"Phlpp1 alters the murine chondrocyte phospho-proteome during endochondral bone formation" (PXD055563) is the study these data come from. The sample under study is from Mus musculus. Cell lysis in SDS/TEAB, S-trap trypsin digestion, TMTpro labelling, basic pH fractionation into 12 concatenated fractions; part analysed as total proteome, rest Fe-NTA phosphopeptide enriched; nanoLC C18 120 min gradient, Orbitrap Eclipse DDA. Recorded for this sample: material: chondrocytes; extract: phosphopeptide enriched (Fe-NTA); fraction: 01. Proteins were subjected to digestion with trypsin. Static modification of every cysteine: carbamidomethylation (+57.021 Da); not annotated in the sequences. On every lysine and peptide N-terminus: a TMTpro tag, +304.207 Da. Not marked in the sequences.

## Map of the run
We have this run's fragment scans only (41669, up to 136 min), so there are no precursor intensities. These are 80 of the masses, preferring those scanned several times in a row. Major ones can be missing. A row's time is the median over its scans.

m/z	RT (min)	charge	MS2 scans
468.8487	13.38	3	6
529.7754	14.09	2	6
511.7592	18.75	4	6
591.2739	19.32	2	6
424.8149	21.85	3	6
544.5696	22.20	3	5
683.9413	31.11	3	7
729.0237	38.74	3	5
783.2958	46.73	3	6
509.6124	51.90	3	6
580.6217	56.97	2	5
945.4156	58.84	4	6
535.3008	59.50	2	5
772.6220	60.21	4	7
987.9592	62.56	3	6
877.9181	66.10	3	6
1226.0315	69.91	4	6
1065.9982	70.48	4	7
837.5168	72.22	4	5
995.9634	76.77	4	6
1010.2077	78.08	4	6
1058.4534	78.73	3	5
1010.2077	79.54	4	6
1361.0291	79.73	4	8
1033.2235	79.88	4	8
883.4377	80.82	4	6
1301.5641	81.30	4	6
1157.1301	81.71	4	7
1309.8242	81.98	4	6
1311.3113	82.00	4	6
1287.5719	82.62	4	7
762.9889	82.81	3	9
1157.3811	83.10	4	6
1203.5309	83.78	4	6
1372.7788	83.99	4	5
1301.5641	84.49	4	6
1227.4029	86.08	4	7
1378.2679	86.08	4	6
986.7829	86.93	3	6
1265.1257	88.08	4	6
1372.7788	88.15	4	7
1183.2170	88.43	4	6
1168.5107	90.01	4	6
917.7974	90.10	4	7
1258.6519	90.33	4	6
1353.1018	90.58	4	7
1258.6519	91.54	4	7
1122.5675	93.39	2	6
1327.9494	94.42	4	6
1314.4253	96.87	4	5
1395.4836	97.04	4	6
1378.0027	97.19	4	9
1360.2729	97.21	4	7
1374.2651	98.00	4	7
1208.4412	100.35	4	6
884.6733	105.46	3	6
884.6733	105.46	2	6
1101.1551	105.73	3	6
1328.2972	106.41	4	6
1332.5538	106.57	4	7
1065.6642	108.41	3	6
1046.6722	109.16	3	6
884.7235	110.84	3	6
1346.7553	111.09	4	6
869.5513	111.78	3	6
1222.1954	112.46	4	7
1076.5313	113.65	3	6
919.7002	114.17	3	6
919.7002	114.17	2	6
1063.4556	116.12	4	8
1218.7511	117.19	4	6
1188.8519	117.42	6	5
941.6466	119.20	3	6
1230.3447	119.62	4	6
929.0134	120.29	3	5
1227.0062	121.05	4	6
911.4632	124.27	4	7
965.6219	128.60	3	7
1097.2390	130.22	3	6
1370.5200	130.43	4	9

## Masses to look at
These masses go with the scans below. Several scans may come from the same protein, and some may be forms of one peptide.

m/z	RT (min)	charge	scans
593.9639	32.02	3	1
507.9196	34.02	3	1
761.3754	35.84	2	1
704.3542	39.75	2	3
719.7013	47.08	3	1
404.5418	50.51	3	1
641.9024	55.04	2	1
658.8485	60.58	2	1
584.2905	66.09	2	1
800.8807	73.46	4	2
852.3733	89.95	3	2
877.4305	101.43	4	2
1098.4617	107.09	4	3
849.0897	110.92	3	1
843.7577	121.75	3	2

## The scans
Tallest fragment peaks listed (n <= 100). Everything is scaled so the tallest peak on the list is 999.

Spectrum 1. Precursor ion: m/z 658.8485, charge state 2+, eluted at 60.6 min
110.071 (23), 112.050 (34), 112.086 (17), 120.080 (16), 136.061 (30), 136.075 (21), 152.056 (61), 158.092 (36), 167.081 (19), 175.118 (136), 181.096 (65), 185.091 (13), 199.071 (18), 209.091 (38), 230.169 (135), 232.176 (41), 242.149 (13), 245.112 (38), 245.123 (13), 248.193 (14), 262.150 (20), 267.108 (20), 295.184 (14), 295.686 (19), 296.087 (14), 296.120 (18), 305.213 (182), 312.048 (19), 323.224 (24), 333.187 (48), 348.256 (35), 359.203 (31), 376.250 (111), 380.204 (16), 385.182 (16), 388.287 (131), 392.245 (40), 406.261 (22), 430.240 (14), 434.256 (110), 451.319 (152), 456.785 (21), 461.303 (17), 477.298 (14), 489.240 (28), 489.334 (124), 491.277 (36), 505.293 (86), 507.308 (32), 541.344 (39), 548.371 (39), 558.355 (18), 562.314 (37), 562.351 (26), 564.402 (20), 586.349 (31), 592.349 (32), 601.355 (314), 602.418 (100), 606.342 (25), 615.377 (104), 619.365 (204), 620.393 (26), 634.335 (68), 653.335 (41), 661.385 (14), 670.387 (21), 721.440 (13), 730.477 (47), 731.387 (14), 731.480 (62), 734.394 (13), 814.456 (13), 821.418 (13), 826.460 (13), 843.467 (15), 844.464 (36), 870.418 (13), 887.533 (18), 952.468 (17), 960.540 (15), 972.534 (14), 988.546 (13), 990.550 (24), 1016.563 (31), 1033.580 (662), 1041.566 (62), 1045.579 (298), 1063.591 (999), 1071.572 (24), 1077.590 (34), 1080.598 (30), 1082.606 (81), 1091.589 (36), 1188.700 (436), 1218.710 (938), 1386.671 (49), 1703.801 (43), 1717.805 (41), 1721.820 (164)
Call: ALLQSS[Phospho]ASR, 45%; or ALLQS[Phospho]SASR, 45%
The peaks do not settle the modification site.
Protein: Proliferation-associated protein 2G4 (Pa2g4, P50580)
Peak annotations (best match):
m/z 175.12: y1+
m/z 262.15: y2+
m/z 333.19: y3+
m/z 376.25: b1+
m/z 489.33: b2+
m/z 602.42: b3+
m/z 730.48: b4+
m/z 158.09: y1-NH3+
m/z 245.12: y2-NH3+
m/z 489.24: y5-H3PO4+
m/z 843.47: y8-H3PO4+
m/z 348.26: a1+
m/z 112.09: immonium R-NH3
m/z 305.21: tag ion

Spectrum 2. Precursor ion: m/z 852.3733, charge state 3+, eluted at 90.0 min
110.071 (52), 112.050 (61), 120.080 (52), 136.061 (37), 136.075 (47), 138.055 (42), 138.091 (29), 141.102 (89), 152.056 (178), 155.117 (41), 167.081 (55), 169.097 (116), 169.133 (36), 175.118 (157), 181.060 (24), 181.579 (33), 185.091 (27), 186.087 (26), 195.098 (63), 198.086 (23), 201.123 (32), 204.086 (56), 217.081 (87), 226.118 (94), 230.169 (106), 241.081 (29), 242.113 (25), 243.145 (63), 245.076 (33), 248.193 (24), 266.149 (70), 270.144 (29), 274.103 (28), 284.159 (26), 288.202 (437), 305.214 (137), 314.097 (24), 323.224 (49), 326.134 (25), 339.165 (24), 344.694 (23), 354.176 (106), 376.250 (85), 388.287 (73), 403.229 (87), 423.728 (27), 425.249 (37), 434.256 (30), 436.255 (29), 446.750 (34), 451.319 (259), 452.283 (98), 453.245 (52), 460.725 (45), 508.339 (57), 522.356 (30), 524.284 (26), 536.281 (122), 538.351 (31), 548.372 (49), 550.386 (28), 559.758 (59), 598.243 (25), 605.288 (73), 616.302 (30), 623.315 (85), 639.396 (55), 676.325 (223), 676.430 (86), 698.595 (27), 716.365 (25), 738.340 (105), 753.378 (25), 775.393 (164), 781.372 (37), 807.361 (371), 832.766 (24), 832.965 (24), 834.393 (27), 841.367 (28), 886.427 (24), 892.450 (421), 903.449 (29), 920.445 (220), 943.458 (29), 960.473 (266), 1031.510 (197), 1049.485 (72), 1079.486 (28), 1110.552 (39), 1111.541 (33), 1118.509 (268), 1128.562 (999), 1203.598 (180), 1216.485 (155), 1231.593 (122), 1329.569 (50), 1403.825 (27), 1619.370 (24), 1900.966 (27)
Call: ACSDS[Phospho]LES[Phospho]IPAGQVASDDLR, 99%
Protein: Nischarin (Nisch, Q80TM9)
Peak annotations:
m/z 175.12: y1+
m/z 288.20: y2+
m/z 403.23: y3+
m/z 605.29: y5+
m/z 676.33: y6+
m/z 775.39: y7+
m/z 903.45: y8+
m/z 960.47: y9+
m/z 1031.51: y10+
m/z 1128.56: y11+
m/z 376.25: b1+
m/z 536.28: b2+
m/z 623.32: b3+
m/z 738.34: b4+
m/z 886.43: y8-NH3+
m/z 1110.55: y11-H2O+
m/z 1111.54: y11-NH3+
m/z 807.36: b5-H3PO4+
m/z 920.45: b6-H3PO4+
m/z 1049.49: b7-H3PO4+
m/z 1216.49: b8-H3PO4+
m/z 1329.57: b9-H3PO4+
m/z 141.10: internal PA-CO
m/z 169.10: internal PA
m/z 186.09: internal GQ
m/z 226.12: internal PAG
m/z 274.10: internal ASD
m/z 354.18: internal PAGQ
m/z 453.25: internal PAGQV
m/z 524.28: internal PAGQVA
m/z 305.21: tag ion

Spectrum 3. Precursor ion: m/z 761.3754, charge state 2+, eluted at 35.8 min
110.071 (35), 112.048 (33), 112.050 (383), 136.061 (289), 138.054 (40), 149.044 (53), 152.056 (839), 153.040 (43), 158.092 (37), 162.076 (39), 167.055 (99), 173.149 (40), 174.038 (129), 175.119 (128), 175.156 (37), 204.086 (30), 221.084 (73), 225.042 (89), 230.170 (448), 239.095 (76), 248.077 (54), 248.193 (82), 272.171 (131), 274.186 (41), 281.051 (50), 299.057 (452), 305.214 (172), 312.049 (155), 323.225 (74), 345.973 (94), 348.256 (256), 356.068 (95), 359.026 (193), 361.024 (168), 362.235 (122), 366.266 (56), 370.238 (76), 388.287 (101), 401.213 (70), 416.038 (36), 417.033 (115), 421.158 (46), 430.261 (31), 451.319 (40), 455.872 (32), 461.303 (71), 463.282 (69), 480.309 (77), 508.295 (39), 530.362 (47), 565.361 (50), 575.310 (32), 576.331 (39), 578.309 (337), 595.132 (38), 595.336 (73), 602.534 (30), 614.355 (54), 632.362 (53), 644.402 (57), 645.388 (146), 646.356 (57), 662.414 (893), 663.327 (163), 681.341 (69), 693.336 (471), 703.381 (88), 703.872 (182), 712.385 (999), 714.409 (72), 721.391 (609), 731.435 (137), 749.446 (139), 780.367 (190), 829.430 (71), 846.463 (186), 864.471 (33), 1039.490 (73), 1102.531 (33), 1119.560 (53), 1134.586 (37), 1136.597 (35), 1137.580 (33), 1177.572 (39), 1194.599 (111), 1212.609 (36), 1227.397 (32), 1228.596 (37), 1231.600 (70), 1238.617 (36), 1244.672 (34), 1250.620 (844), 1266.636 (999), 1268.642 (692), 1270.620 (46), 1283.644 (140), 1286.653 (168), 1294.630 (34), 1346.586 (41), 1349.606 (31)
Call: GTDDS[Phospho]PKN, 99%
Protein: Transcription elongation factor A protein-like 5 (Tceal5, Q8CCT4) (or a close relative)
Peak annotations:
m/z 565.36: y2+
m/z 662.41: y3+
m/z 362.24: b1+
m/z 463.28: b2+
m/z 578.31: b3+
m/z 693.34: b4+
m/z 644.40: y3-H2O+
m/z 645.39: y3-NH3+
m/z 731.44: y4-H3PO4+
m/z 846.46: y5-H3PO4+
m/z 646.36: b7-H3PO4++
m/z 712.39: parent-H3PO4++
m/z 305.21: tag ion

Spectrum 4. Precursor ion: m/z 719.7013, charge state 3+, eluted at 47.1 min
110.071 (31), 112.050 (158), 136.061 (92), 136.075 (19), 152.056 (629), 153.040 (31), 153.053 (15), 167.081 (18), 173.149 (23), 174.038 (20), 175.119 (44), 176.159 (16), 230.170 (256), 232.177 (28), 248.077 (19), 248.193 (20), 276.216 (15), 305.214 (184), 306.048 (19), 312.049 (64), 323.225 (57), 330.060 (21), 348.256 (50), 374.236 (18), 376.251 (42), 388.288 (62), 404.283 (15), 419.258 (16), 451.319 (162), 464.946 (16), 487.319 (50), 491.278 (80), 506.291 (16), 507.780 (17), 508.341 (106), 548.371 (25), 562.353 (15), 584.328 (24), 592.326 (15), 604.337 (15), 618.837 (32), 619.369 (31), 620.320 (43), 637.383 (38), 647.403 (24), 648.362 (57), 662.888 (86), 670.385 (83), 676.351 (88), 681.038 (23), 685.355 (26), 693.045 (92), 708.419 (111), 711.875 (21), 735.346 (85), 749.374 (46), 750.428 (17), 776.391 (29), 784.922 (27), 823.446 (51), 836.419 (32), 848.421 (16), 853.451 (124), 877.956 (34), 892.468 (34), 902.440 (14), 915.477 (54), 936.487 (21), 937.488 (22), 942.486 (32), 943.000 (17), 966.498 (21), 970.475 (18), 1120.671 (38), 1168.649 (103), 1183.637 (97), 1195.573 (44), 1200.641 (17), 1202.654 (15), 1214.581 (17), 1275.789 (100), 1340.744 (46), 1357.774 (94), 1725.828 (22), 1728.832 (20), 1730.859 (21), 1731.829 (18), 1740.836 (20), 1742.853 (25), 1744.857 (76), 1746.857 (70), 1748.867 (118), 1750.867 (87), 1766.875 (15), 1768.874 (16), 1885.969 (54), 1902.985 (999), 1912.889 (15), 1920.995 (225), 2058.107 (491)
Call: ADEDKS[Phospho]DAEGK, 99%
Protein: Transcription elongation factor A protein-like 5 (Tceal5, Q8CCT4)
Peak annotations:
m/z 451.32: y1+
m/z 508.34: y2+
m/z 637.38: y3+
m/z 708.42: y4+
m/z 823.45: y5+
m/z 711.88: y7++
m/z 376.25: b1+
m/z 491.28: b2+
m/z 620.32: b3+
m/z 735.35: b4+
m/z 584.33: b5++
m/z 619.37: y3-H2O+
m/z 892.47: y6-H3PO4+
m/z 662.89: y7-H3PO4++
m/z 784.92: y9-H3PO4++
m/z 618.84: b6-H3PO4++
m/z 676.35: b7-H3PO4++
m/z 776.39: b9-H3PO4++
m/z 348.26: a1+
m/z 592.33: a3+
m/z 305.21: tag ion

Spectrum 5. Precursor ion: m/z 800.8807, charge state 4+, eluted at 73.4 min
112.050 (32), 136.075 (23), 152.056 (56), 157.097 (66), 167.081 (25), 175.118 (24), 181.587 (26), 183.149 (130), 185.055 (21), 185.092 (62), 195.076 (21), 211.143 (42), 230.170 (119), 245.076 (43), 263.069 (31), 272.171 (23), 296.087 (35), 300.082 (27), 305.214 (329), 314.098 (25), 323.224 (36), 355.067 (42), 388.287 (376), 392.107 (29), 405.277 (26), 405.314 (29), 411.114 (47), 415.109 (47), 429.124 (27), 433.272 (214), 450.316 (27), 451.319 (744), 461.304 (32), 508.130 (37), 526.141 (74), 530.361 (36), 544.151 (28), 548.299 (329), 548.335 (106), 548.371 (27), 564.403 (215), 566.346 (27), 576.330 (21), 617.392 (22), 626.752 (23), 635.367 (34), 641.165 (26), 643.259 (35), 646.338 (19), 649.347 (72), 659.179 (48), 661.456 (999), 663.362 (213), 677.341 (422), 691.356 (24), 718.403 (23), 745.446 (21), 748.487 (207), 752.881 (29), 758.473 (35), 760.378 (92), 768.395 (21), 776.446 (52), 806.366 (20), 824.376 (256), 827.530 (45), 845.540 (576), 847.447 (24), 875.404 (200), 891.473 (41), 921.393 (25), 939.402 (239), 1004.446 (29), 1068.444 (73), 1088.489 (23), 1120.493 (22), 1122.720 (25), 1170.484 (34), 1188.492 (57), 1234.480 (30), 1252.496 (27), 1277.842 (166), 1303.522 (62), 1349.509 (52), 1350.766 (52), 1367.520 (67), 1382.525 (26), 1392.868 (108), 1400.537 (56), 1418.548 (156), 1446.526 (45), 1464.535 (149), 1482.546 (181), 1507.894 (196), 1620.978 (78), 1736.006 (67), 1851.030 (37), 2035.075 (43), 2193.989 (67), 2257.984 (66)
Call: QDEM[Oxidation]DES[Phospho]DDDLDDKPSPIK, 99%
Protein: Arf-GAP with SH3 domain, ANK repeat and PH domain-containing protein 1 (Asap1, Q9QWY8)
Peak annotations:
m/z 451.32: y1+
m/z 564.40: y2+
m/z 661.46: y3+
m/z 748.49: y4+
m/z 845.54: y5+
m/z 1277.84: y6+
m/z 1392.87: y7+
m/z 1507.89: y8+
m/z 1620.98: y9+
m/z 1736.01: y10+
m/z 1851.03: y11+
m/z 433.27: b1+
m/z 548.30: b2+
m/z 677.34: b3+
m/z 824.38: b4+
m/z 939.40: b5+
m/z 1068.44: b6+
m/z 827.53: y5-H2O+
m/z 745.45: y8-H2O++
m/z 2035.08: y13-H3PO4+
m/z 760.38: b4-CH4SO+
m/z 806.37: b4-H2O+
m/z 875.40: b5-CH4SO+
m/z 921.39: b5-H2O+
m/z 1004.45: b6-CH4SO+
m/z 1252.50: b8-H3PO4+
m/z 1367.52: b9-H3PO4+
m/z 1482.55: b10-H3PO4+
m/z 2257.98: b14-H3PO4+
m/z 405.28: a1+
m/z 649.35: a3+
m/z 157.10: internal PS-CO
m/z 167.08: internal PS-H2O
m/z 183.15: internal PI-CO
m/z 185.09: internal PS
m/z 211.14: internal PI
m/z 245.08: internal DE
m/z 263.07: internal M[Oxidation]D
m/z 530.36: internal KP
m/z 548.34: internal DK
m/z 617.39: internal KPS
m/z 663.36: internal DDK
m/z 776.45: internal LDDK
m/z 305.21: tag ion

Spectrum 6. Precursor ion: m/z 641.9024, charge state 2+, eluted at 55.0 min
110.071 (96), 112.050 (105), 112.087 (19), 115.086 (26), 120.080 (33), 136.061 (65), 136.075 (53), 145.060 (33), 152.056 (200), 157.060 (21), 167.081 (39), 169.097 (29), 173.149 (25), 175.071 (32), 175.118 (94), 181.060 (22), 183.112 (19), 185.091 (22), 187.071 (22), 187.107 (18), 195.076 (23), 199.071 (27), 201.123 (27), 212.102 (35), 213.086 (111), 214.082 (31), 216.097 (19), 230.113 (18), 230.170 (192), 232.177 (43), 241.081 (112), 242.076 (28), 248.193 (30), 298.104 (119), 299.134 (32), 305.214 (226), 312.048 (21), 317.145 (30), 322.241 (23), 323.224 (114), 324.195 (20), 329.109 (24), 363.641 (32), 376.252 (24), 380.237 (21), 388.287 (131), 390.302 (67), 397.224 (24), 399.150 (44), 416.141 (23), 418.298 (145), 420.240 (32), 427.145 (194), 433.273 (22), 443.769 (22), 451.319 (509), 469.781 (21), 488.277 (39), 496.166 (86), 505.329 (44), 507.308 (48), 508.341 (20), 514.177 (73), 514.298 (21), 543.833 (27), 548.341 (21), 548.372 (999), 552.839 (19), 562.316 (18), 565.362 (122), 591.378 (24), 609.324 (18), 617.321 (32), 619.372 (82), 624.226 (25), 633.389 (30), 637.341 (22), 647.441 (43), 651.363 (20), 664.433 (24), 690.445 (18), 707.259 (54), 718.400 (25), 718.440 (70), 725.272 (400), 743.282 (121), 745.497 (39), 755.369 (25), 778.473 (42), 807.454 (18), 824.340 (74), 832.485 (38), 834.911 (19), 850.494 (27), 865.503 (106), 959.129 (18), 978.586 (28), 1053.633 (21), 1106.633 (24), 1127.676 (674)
Call: VTNVGGK, 55%; or VTNGVGK, 20%
These differ by one swap of neighbours.
Peak annotations (best match):
m/z 451.32: y1+
m/z 508.34: y2+
m/z 565.36: y3+
m/z 664.43: y4+
m/z 778.47: y5+
m/z 505.33: b2+
m/z 619.37: b3+
m/z 718.44: b4+
m/z 832.49: b6+
m/z 591.38: a3+
m/z 690.45: a4+
m/z 633.39: parent-NH3++
m/z 305.21: tag ion

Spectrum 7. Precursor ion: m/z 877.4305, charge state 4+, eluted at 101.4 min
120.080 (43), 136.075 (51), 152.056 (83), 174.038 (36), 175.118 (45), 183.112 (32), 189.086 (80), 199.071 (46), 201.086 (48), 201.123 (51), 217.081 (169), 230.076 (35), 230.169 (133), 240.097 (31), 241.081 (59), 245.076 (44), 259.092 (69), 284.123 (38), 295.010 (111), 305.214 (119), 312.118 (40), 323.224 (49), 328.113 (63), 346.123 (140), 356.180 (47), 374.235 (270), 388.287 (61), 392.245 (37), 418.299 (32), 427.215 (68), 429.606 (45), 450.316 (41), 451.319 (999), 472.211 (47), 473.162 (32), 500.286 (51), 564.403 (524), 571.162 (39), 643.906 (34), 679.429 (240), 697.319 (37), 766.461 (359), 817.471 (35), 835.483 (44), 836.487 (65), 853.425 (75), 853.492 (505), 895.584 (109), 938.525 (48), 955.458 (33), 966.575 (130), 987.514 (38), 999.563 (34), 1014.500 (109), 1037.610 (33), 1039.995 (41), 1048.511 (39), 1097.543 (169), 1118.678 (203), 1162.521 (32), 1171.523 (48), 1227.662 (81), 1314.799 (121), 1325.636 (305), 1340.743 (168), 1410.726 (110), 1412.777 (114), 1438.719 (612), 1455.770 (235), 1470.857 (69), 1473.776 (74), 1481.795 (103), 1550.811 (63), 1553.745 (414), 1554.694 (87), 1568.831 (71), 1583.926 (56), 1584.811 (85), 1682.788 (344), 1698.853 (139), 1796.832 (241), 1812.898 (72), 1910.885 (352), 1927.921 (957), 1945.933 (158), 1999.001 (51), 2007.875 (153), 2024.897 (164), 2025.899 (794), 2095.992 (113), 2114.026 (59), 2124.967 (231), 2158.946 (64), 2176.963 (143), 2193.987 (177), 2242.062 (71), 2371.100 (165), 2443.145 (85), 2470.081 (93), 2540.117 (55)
Call: S[Phospho]PQRPFPMIDENNDVSEEALSSDIK, 99%
Protein: Isoform 2 of DNA repair protein SWI5 homolog (Swi5, Q8K3D3-2) (or a close relative)
Peak annotations:
m/z 451.32: y1+
m/z 564.40: y2+
m/z 679.43: y3+
m/z 766.46: y4+
m/z 853.49: y5+
m/z 966.58: y6+
m/z 1037.61: y7+
m/z 1481.80: y11+
m/z 472.21: b1+
m/z 697.32: b3+
m/z 853.43: b4+
m/z 427.22: b4++
m/z 1097.54: b6+
m/z 1325.64: b8+
m/z 1438.72: b9+
m/z 1553.75: b10+
m/z 1682.79: b11+
m/z 1796.83: b12+
m/z 1910.89: b13+
m/z 2025.90: b14+
m/z 2124.97: b15+
m/z 2470.08: b18+
m/z 835.48: y5-H2O+
m/z 999.56: b6-H3PO4+
m/z 500.29: b6-H3PO4++
m/z 1227.66: b8-H3PO4+
m/z 1340.74: b9-H3PO4+
m/z 1455.77: b10-H3PO4+
m/z 1584.81: b11-H3PO4+
m/z 1698.85: b12-H3PO4+
m/z 1812.90: b13-H3PO4+
m/z 1927.92: b14-H3PO4+
m/z 2007.88: b14-H2O+
m/z 2114.03: b16-H3PO4+
m/z 2193.99: b16-H2O+
m/z 1162.52: b17-NH3++
m/z 2443.15: b19-H3PO4+
m/z 1410.73: a9+
m/z 183.11: internal LS-H2O
m/z 189.09: internal SE-CO
m/z 199.07: internal SE-H2O
m/z 201.09: internal EA
m/z 201.12: internal LS
m/z 217.08: internal SE
m/z 230.08: internal ND
m/z 241.08: internal EE-H2O
m/z 245.08: internal DE
m/z 259.09: internal EE
m/z 328.11: internal SEE-H2O
m/z 346.12: internal SEE
m/z 473.16: internal DENN
m/z 120.08: immonium F
m/z 305.21: tag ion

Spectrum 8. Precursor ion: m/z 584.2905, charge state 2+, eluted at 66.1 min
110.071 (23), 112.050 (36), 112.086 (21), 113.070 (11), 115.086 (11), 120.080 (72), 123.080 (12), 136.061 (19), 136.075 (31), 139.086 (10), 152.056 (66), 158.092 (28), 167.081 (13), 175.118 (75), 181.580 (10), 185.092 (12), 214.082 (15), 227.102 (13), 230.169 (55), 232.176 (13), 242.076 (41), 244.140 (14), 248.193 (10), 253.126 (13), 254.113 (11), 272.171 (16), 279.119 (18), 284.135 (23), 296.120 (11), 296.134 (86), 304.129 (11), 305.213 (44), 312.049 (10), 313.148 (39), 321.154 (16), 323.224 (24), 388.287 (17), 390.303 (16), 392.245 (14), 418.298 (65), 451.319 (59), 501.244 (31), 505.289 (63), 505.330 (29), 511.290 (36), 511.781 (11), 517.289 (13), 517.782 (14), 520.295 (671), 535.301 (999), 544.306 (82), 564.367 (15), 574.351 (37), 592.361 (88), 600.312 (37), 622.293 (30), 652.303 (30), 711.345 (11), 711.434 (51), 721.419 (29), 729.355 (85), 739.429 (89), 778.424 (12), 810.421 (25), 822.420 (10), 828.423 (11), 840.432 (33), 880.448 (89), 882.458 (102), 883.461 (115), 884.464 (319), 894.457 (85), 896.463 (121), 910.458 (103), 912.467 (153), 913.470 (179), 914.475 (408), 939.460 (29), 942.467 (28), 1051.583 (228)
Call: LSSFSS[Phospho]R, 85%; or LSSFS[Phospho]SR, 10%
The peaks do not settle the modification site.
Protein: Arf-GAP with SH3 domain, ANK repeat and PH domain-containing protein 1 (Asap1, Q9QWY8)
Peak annotations (best match):
m/z 175.12: y1+
m/z 418.30: b1+
m/z 505.33: b2+
m/z 592.36: b3+
m/z 739.43: b4+
m/z 158.09: y1-NH3+
m/z 244.14: y2-H3PO4+
m/z 652.30: y6-H3PO4+
m/z 574.35: b3-H2O+
m/z 721.42: b4-H2O+
m/z 390.30: a1+
m/z 564.37: a3+
m/z 711.43: a4+
m/z 535.30: parent-H3PO4++
m/z 112.09: immonium R-NH3
m/z 120.08: immonium F
m/z 305.21: tag ion

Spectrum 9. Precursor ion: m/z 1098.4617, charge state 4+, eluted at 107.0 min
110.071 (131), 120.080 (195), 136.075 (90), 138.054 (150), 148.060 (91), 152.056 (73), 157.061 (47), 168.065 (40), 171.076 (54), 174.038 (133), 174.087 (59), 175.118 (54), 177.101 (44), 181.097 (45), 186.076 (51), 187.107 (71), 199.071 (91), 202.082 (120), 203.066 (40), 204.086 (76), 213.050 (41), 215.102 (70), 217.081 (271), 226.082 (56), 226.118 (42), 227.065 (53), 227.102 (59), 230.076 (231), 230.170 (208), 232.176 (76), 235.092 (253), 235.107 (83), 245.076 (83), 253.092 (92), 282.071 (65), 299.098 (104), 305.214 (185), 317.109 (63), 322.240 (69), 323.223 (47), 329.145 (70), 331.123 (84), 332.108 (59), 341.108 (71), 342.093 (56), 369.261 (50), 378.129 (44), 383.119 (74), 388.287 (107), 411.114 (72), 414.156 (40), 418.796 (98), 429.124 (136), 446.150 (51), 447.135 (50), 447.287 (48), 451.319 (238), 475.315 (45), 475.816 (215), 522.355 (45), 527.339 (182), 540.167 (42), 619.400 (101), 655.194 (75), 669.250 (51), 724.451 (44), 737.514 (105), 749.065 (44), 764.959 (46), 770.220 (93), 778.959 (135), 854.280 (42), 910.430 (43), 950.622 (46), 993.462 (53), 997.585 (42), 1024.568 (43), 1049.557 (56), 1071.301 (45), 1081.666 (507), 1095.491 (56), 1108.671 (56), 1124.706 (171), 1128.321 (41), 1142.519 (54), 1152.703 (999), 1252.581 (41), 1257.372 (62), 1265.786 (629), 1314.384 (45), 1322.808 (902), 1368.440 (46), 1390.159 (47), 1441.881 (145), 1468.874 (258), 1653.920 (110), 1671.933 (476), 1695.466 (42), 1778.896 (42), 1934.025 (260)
Call: KVNMALGFSDFDLS[Phospho]EGDDDDHDGDDAENDVDNSE, 90%
Protein: Isoform ZAKbeta of Mitogen-activated protein kinase kinase kinase 20 (Map3k20, Q9ESL4-2)
Peak annotations:
m/z 148.06: y1+
m/z 235.09: y2+
m/z 737.51: b1+
m/z 369.26: b1++
m/z 418.80: b2++
m/z 950.62: b3+
m/z 475.82: b3++
m/z 1081.67: b4+
m/z 1152.70: b5+
m/z 1265.79: b6+
m/z 1322.81: b7+
m/z 778.96: b9++
m/z 1671.93: b10+
m/z 1934.03: b12+
m/z 217.08: y2-H2O+
m/z 331.12: y3-H2O+
m/z 332.11: y3-NH3+
m/z 446.15: y4-H2O+
m/z 447.14: y4-NH3+
m/z 1653.92: b10-H2O+
m/z 1124.71: a5+
m/z 174.09: internal NS-CO
m/z 187.11: internal DV-CO
m/z 202.08: internal NS
m/z 203.07: internal SD
m/z 215.10: internal DV
m/z 230.08: internal ND
m/z 235.11: internal FS
m/z 253.09: internal DH
m/z 299.10: internal DNS-H2O
m/z 317.11: internal DNS
m/z 329.15: internal NDV
m/z 378.13: internal DFD
m/z 110.07: immonium H
m/z 120.08: immonium F
m/z 305.21: tag ion

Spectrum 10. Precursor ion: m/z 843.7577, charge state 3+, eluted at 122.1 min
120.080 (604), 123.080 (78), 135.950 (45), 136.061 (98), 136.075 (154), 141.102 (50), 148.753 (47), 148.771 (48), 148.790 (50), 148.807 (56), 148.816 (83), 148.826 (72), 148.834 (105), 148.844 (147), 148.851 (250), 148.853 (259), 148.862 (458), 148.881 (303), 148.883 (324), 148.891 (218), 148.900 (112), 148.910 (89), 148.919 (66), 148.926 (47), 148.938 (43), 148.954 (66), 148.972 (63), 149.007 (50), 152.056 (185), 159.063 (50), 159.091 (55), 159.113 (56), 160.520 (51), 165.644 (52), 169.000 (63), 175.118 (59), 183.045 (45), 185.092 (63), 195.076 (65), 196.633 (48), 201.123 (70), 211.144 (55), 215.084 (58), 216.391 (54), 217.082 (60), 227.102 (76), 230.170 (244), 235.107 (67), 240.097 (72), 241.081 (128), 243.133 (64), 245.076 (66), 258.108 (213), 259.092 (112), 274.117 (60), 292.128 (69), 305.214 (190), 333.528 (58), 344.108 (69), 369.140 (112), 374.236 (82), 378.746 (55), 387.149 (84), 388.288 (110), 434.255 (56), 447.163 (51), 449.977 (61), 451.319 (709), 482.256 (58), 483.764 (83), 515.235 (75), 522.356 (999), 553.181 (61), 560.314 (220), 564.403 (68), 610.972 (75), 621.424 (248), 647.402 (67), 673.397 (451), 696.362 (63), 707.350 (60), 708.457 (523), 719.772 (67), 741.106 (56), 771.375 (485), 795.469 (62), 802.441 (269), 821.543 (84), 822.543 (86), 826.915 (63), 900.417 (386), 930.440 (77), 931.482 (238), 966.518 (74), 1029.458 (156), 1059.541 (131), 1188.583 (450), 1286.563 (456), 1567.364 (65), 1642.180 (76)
Call: S[Phospho]WIEEQEMGSFLSVAK, 99%
Protein: Cytosol aminopeptidase (Lap3, Q9CPY7)
Peak annotations:
m/z 451.32: y1+
m/z 522.36: y2+
m/z 621.42: y3+
m/z 708.46: y4+
m/z 821.54: y5+
m/z 771.38: b3+
m/z 900.42: b4+
m/z 1029.46: b5+
m/z 1286.56: b7+
m/z 560.31: b2-H3PO4+
m/z 673.40: b3-H3PO4+
m/z 802.44: b4-H3PO4+
m/z 931.48: b5-H3PO4+
m/z 1059.54: b6-H3PO4+
m/z 1188.58: b7-H3PO4+
m/z 201.12: internal LS
m/z 235.11: internal SF
m/z 240.10: internal EQ-H2O
m/z 241.08: internal EE-H2O
m/z 243.13: internal IE
m/z 258.11: internal EQ
m/z 259.09: internal EE
m/z 274.12: internal GSF-H2O
m/z 292.13: internal GSF
m/z 369.14: internal EEQ-H2O
m/z 387.15: internal EEQ
m/z 120.08: immonium F
m/z 159.09: immonium W
m/z 305.21: tag ion
m/z 822.54: y5+ 13C

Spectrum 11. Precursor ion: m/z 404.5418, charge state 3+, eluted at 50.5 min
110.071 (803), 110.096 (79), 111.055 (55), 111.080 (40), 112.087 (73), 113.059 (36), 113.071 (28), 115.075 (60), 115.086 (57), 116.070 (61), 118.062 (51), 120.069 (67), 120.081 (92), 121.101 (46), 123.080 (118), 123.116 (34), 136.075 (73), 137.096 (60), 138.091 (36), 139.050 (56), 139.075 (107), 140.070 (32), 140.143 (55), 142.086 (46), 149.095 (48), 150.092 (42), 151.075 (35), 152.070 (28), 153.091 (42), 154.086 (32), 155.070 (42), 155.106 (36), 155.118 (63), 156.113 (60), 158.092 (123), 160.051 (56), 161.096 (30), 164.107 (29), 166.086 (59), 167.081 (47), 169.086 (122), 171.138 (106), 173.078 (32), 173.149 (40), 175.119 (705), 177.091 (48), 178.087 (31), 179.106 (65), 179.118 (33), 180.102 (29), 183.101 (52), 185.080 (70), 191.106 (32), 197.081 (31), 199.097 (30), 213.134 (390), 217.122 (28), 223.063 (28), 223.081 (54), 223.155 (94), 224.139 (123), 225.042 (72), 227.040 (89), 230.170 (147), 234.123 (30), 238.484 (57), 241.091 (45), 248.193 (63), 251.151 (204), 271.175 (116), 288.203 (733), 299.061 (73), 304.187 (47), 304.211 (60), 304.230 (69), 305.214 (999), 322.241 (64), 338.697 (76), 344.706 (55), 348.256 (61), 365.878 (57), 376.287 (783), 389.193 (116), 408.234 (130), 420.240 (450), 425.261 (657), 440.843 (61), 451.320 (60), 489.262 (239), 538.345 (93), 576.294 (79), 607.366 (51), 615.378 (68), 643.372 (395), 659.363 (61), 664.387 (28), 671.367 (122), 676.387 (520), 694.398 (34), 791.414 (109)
Call: DSS[Phospho]LHLR, 90%; or DS[Phospho]SLHLR, 5%
The peaks do not settle the modification site.
Protein: Inositol 1,4,5-trisphosphate-gated calcium channel ITPR2 (Itpr2, Q9Z329)
Peak annotations (best match):
m/z 175.12: y1+
m/z 288.20: y2+
m/z 425.26: y3+
m/z 213.13: y3++
m/z 538.35: y4+
m/z 420.24: b1+
m/z 158.09: y1-NH3+
m/z 271.18: y2-NH3+
m/z 408.23: y3-NH3+
m/z 607.37: y5-H3PO4+
m/z 304.19: y5-H3PO4++
m/z 694.40: y6-H3PO4+
m/z 489.26: b2-H2O+
m/z 576.29: b3-H3PO4+
m/z 110.07: immonium H
m/z 112.09: immonium R-NH3
m/z 305.21: tag ion

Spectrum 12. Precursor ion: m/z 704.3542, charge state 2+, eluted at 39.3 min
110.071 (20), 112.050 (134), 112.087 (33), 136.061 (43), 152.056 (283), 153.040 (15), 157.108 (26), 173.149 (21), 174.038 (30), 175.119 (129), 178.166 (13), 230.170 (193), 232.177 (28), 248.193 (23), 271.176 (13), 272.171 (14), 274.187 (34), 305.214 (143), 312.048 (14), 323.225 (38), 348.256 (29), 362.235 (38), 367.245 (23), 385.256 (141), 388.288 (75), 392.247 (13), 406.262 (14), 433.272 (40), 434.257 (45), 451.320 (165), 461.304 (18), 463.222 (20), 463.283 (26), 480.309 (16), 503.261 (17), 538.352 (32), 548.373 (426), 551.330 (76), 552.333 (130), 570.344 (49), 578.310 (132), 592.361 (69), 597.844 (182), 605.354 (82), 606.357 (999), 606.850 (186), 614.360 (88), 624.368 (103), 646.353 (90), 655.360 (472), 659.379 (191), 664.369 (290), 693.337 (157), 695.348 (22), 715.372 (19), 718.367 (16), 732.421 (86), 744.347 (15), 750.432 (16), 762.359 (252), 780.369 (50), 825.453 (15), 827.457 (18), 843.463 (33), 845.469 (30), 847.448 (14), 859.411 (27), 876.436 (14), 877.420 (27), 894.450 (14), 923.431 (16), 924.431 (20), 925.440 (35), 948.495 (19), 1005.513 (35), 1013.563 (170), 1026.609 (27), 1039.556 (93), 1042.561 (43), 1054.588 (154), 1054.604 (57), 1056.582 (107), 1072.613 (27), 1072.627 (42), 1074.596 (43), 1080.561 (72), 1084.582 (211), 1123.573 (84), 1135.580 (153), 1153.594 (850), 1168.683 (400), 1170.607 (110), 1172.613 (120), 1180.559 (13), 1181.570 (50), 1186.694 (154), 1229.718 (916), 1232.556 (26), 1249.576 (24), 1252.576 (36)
Relative to scan 3, the neutral mass is about 114.04 Da lighter. Recurring here: scan 3's b1+, b2+, b3+ and b4+. Moved by the same mass: scan 3's y2+ to 451.32 (y1+ here), y3+ to 548.37 (y2+ here).
Call: GTDDS[Phospho]PK, 99%
Protein: Transcription elongation factor A protein-like 5 (Tceal5, Q8CCT4) (or a close relative)
Peak annotations:
m/z 451.32: y1+
m/z 548.37: y2+
m/z 715.37: y3+
m/z 362.24: b1+
m/z 463.28: b2+
m/z 578.31: b3+
m/z 693.34: b4+
m/z 732.42: y4-H3PO4+
m/z 847.45: y5-H3PO4+
m/z 948.50: y6-H3PO4+
m/z 762.36: b5-H3PO4+
m/z 859.41: b6-H3PO4+
m/z 655.36: parent-H3PO4++
m/z 695.35: parent-H2O++
m/z 305.21: tag ion

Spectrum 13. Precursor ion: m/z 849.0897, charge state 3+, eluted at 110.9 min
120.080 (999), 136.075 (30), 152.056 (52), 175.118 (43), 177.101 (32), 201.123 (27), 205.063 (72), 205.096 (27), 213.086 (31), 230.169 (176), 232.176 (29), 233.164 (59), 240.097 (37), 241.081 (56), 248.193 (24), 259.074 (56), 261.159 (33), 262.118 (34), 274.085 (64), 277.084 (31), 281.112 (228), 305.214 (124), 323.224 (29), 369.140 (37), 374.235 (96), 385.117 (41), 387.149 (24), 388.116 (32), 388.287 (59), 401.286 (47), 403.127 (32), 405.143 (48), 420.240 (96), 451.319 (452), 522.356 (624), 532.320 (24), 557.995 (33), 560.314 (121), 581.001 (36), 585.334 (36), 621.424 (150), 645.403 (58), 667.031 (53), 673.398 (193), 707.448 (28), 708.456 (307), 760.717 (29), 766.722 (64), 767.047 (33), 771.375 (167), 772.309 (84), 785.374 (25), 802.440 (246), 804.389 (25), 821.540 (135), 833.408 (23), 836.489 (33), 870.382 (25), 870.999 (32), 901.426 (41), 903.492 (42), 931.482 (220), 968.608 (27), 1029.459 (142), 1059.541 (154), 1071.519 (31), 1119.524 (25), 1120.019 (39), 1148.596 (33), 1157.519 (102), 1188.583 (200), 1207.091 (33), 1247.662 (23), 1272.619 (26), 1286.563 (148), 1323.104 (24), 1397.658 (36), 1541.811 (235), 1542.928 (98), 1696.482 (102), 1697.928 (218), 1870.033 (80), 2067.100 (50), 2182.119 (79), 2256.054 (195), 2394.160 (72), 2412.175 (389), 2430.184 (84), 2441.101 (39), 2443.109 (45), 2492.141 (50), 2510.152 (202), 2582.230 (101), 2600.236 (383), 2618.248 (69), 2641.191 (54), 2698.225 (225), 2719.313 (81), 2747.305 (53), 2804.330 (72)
Compared with scan 10, this peptide measures about 16.00 Da heavier. Recurring here: scan 10's b3+, b5+, b7+, y1+, y2+, y3+, y4+ and y5+.
Call: S[Phospho]WIEEQEM[Oxidation]GSFLSVAK, 99%
Protein: Cytosol aminopeptidase (Lap3, Q9CPY7)
Peak annotations:
m/z 451.32: y1+
m/z 522.36: y2+
m/z 621.42: y3+
m/z 708.46: y4+
m/z 821.54: y5+
m/z 968.61: y6+
m/z 771.38: b3+
m/z 1029.46: b5+
m/z 1157.52: b6+
m/z 1286.56: b7+
m/z 560.31: b2-H3PO4+
m/z 673.40: b3-H3PO4+
m/z 802.44: b4-H3PO4+
m/z 931.48: b5-H3PO4+
m/z 1059.54: b6-H3PO4+
m/z 1188.58: b7-H3PO4+
m/z 201.12: internal LS
m/z 205.06: internal M[Oxidation]G
m/z 233.16: internal FL-CO
m/z 259.07: internal EM[Oxidation]-H2O
m/z 261.16: internal FL
m/z 277.08: internal EM[Oxidation]
m/z 369.14: internal EEQ-H2O
m/z 387.15: internal EEQ
m/z 405.14: internal QEM[Oxidation]
m/z 120.08: immonium F
m/z 305.21: tag ion

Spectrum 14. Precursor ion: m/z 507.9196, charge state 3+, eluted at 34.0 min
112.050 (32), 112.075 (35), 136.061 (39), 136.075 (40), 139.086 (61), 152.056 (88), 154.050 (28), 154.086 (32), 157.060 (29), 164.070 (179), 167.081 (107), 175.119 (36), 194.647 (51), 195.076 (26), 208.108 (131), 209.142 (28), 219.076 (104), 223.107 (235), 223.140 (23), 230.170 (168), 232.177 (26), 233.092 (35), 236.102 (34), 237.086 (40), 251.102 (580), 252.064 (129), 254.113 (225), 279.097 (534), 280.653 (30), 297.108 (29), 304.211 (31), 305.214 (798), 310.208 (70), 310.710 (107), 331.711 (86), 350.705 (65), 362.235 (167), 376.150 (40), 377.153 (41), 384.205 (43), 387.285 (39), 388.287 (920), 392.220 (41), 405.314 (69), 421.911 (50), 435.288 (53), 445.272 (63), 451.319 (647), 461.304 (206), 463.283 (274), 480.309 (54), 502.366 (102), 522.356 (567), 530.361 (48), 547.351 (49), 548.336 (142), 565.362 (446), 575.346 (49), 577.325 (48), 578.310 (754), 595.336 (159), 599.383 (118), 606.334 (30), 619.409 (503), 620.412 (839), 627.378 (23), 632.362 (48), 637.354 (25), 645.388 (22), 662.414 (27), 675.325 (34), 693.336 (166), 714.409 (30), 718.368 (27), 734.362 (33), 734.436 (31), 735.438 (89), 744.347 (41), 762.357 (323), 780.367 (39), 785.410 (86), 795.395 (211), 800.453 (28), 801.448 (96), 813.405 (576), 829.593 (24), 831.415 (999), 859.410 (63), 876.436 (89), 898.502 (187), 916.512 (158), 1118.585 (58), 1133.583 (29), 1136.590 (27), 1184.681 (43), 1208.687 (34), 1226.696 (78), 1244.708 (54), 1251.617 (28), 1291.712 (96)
Same neutral mass as scan 3, at another charge, but 2 min earlier. Recurring here: that scan's b1+, b2+, b3+, b4+, y2+ and y3+.
Call: GTDDS[Phospho]PKN, 99%
Protein: Transcription elongation factor A protein-like 5 (Tceal5, Q8CCT4) (or a close relative)
Peak annotations:
m/z 565.36: y2+
m/z 662.41: y3+
m/z 331.71: y3++
m/z 362.24: b1+
m/z 463.28: b2+
m/z 578.31: b3+
m/z 693.34: b4+
m/z 547.35: y2-H2O+
m/z 548.34: y2-NH3+
m/z 645.39: y3-NH3+
m/z 445.27: b2-H2O+
m/z 675.33: b4-H2O+
m/z 762.36: b5-H3PO4+
m/z 859.41: b6-H3PO4+
m/z 1291.71: b7-H3PO4+
m/z 435.29: a2+
m/z 305.21: tag ion

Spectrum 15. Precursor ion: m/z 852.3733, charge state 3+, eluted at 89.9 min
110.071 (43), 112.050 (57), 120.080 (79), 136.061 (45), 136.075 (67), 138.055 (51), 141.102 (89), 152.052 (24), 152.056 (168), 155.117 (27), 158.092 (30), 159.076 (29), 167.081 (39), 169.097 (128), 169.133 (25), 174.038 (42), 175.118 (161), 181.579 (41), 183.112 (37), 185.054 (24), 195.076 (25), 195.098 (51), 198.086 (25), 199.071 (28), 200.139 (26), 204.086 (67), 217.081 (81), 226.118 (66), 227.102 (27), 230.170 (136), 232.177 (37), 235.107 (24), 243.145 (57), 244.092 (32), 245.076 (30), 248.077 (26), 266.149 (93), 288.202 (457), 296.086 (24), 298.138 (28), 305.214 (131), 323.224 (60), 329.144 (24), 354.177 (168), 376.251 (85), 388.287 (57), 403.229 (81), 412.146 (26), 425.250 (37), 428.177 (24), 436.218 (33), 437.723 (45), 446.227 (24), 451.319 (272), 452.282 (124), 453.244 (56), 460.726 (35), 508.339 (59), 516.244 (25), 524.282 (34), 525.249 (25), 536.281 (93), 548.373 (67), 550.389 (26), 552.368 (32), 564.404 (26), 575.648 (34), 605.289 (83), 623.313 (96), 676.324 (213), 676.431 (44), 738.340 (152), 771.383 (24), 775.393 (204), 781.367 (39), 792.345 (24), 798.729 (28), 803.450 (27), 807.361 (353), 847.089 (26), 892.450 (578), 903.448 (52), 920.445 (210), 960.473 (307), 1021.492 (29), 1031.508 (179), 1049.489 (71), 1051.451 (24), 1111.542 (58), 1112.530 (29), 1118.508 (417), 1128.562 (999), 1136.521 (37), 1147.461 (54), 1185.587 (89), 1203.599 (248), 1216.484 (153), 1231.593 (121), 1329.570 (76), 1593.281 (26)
The same precursor as scan 2 and at about the same time. Shared peaks include scan 2's y3+, y5+, y6+, y7+, y8+, y9+, y10+ and y11+.
Call: ACSDS[Phospho]LES[Phospho]IPAGQVASDDLR, 99%
Protein: Nischarin (Nisch, Q80TM9)
Peak annotations:
m/z 175.12: y1+
m/z 288.20: y2+
m/z 403.23: y3+
m/z 605.29: y5+
m/z 676.32: y6+
m/z 775.39: y7+
m/z 903.45: y8+
m/z 960.47: y9+
m/z 1031.51: y10+
m/z 1128.56: y11+
m/z 376.25: b1+
m/z 536.28: b2+
m/z 623.31: b3+
m/z 738.34: b4+
m/z 1147.46: b7+
m/z 158.09: y1-NH3+
m/z 1111.54: y11-NH3+
m/z 807.36: b5-H3PO4+
m/z 920.45: b6-H3PO4+
m/z 1049.49: b7-H3PO4+
m/z 1216.48: b8-H3PO4+
m/z 1329.57: b9-H3PO4+
m/z 141.10: internal PA-CO
m/z 159.08: internal AS
m/z 169.10: internal PA
m/z 226.12: internal PAG
m/z 354.18: internal PAGQ
m/z 453.24: internal PAGQV
m/z 524.28: internal PAGQVA
m/z 305.21: tag ion

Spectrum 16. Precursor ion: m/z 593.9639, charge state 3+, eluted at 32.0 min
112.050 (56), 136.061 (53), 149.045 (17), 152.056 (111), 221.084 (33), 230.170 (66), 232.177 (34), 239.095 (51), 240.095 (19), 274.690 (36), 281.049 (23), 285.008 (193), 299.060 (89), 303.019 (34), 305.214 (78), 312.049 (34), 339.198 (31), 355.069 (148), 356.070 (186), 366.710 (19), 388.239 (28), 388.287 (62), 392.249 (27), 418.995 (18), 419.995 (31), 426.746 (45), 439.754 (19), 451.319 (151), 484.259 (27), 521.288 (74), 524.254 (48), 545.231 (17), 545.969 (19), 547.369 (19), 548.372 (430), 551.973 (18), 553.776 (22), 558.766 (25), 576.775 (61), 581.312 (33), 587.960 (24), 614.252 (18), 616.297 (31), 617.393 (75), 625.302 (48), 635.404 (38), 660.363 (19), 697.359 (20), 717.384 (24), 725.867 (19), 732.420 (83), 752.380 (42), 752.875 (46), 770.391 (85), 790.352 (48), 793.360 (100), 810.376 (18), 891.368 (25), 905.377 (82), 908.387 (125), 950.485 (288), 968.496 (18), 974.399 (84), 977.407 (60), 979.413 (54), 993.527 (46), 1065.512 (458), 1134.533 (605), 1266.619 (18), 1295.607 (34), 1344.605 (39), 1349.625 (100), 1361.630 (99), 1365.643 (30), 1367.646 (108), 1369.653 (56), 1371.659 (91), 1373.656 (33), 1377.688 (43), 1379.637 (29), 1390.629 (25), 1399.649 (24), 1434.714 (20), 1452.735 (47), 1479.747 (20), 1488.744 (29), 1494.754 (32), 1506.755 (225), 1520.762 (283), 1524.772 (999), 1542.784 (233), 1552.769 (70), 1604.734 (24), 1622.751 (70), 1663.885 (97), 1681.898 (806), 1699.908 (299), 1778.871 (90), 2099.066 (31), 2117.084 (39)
Relative to scan 12, the neutral mass is about 372.18 Da heavier. Recurring here: scan 12's y1+ and y2+. Moved by the same mass: scan 12's b3+ to 950.49 (b6+ here), b4+ to 1065.51 (b7+ here).
Call: TDRGTDDS[Phospho]PK, 99%
Protein: Transcription elongation factor A protein-like 5 (Tceal5, Q8CCT4) (or a close relative)
Peak annotations:
m/z 451.32: y1+
m/z 548.37: y2+
m/z 274.69: y2++
m/z 521.29: b2+
m/z 339.20: b3++
m/z 950.49: b6+
m/z 1065.51: b7+
m/z 617.39: y3-H3PO4+
m/z 697.36: y3-H2O+
m/z 732.42: y4-H3PO4+
m/z 366.71: y4-H3PO4++
m/z 581.31: y8-H3PO4++
m/z 660.36: b3-NH3+
m/z 717.38: b4-NH3+
m/z 524.25: b7-H2O++
m/z 1134.53: b8-H3PO4+
m/z 616.30: b9-H3PO4++
m/z 587.96: parent-H2O+++
m/z 305.21: tag ion

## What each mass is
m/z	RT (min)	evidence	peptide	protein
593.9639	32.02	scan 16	TDRGTDDS[Phospho]PK	Tceal5 (or a close relative)
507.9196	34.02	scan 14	GTDDS[Phospho]PKN	Tceal5 (or a close relative)
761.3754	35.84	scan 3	GTDDS[Phospho]PKN	Tceal5 (or a close relative)
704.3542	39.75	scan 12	GTDDS[Phospho]PK	Tceal5 (or a close relative)
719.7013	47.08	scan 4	ADEDKS[Phospho]DAEGK	Tceal5
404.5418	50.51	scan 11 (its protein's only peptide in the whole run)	DSS[Phospho]LHLR (site uncertain)	Itpr2 (rests on one peptide)
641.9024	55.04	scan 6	VTNVGGK (uncertain)	-
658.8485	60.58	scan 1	ALLQSS[Phospho]ASR (site uncertain)	Pa2g4
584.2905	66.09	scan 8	LSSFSS[Phospho]R (site uncertain)	Asap1
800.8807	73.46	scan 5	QDEM[Oxidation]DES[Phospho]DDDLDDKPSPIK	Asap1
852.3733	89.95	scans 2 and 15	ACSDS[Phospho]LES[Phospho]IPAGQVASDDLR	Nisch
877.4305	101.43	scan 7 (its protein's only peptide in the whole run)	S[Phospho]PQRPFPMIDENNDVSEEALSSDIK	Swi5 (or a close relative) (rests on one peptide)
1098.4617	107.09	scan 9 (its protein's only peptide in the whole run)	KVNMALGFSDFDLS[Phospho]EGDDDDHDGDDAENDVDNSE	Map3k20 (rests on one peptide)
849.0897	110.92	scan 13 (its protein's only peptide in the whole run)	S[Phospho]WIEEQEM[Oxidation]GSFLSVAK	Lap3 (rests on one peptide)
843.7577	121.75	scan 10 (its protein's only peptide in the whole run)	S[Phospho]WIEEQEMGSFLSVAK	Lap3 (rests on one peptide)

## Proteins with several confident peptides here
- Scans 3, 4, 12, 14 and 16: 4 peptides of Transcription elongation factor A protein-like 5 (Tceal5, Q8CCT4). These scans cover residues 30-40 and 113-123 of its 200 residues. 3 of the peptides could also come from a close relative.
- Scans 5 and 8: 2 peptides of Arf-GAP with SH3 domain, ANK repeat and PH domain-containing protein 1 (Asap1, Q9QWY8). These scans cover residues 8-14 and 726-744 of its 1147 residues.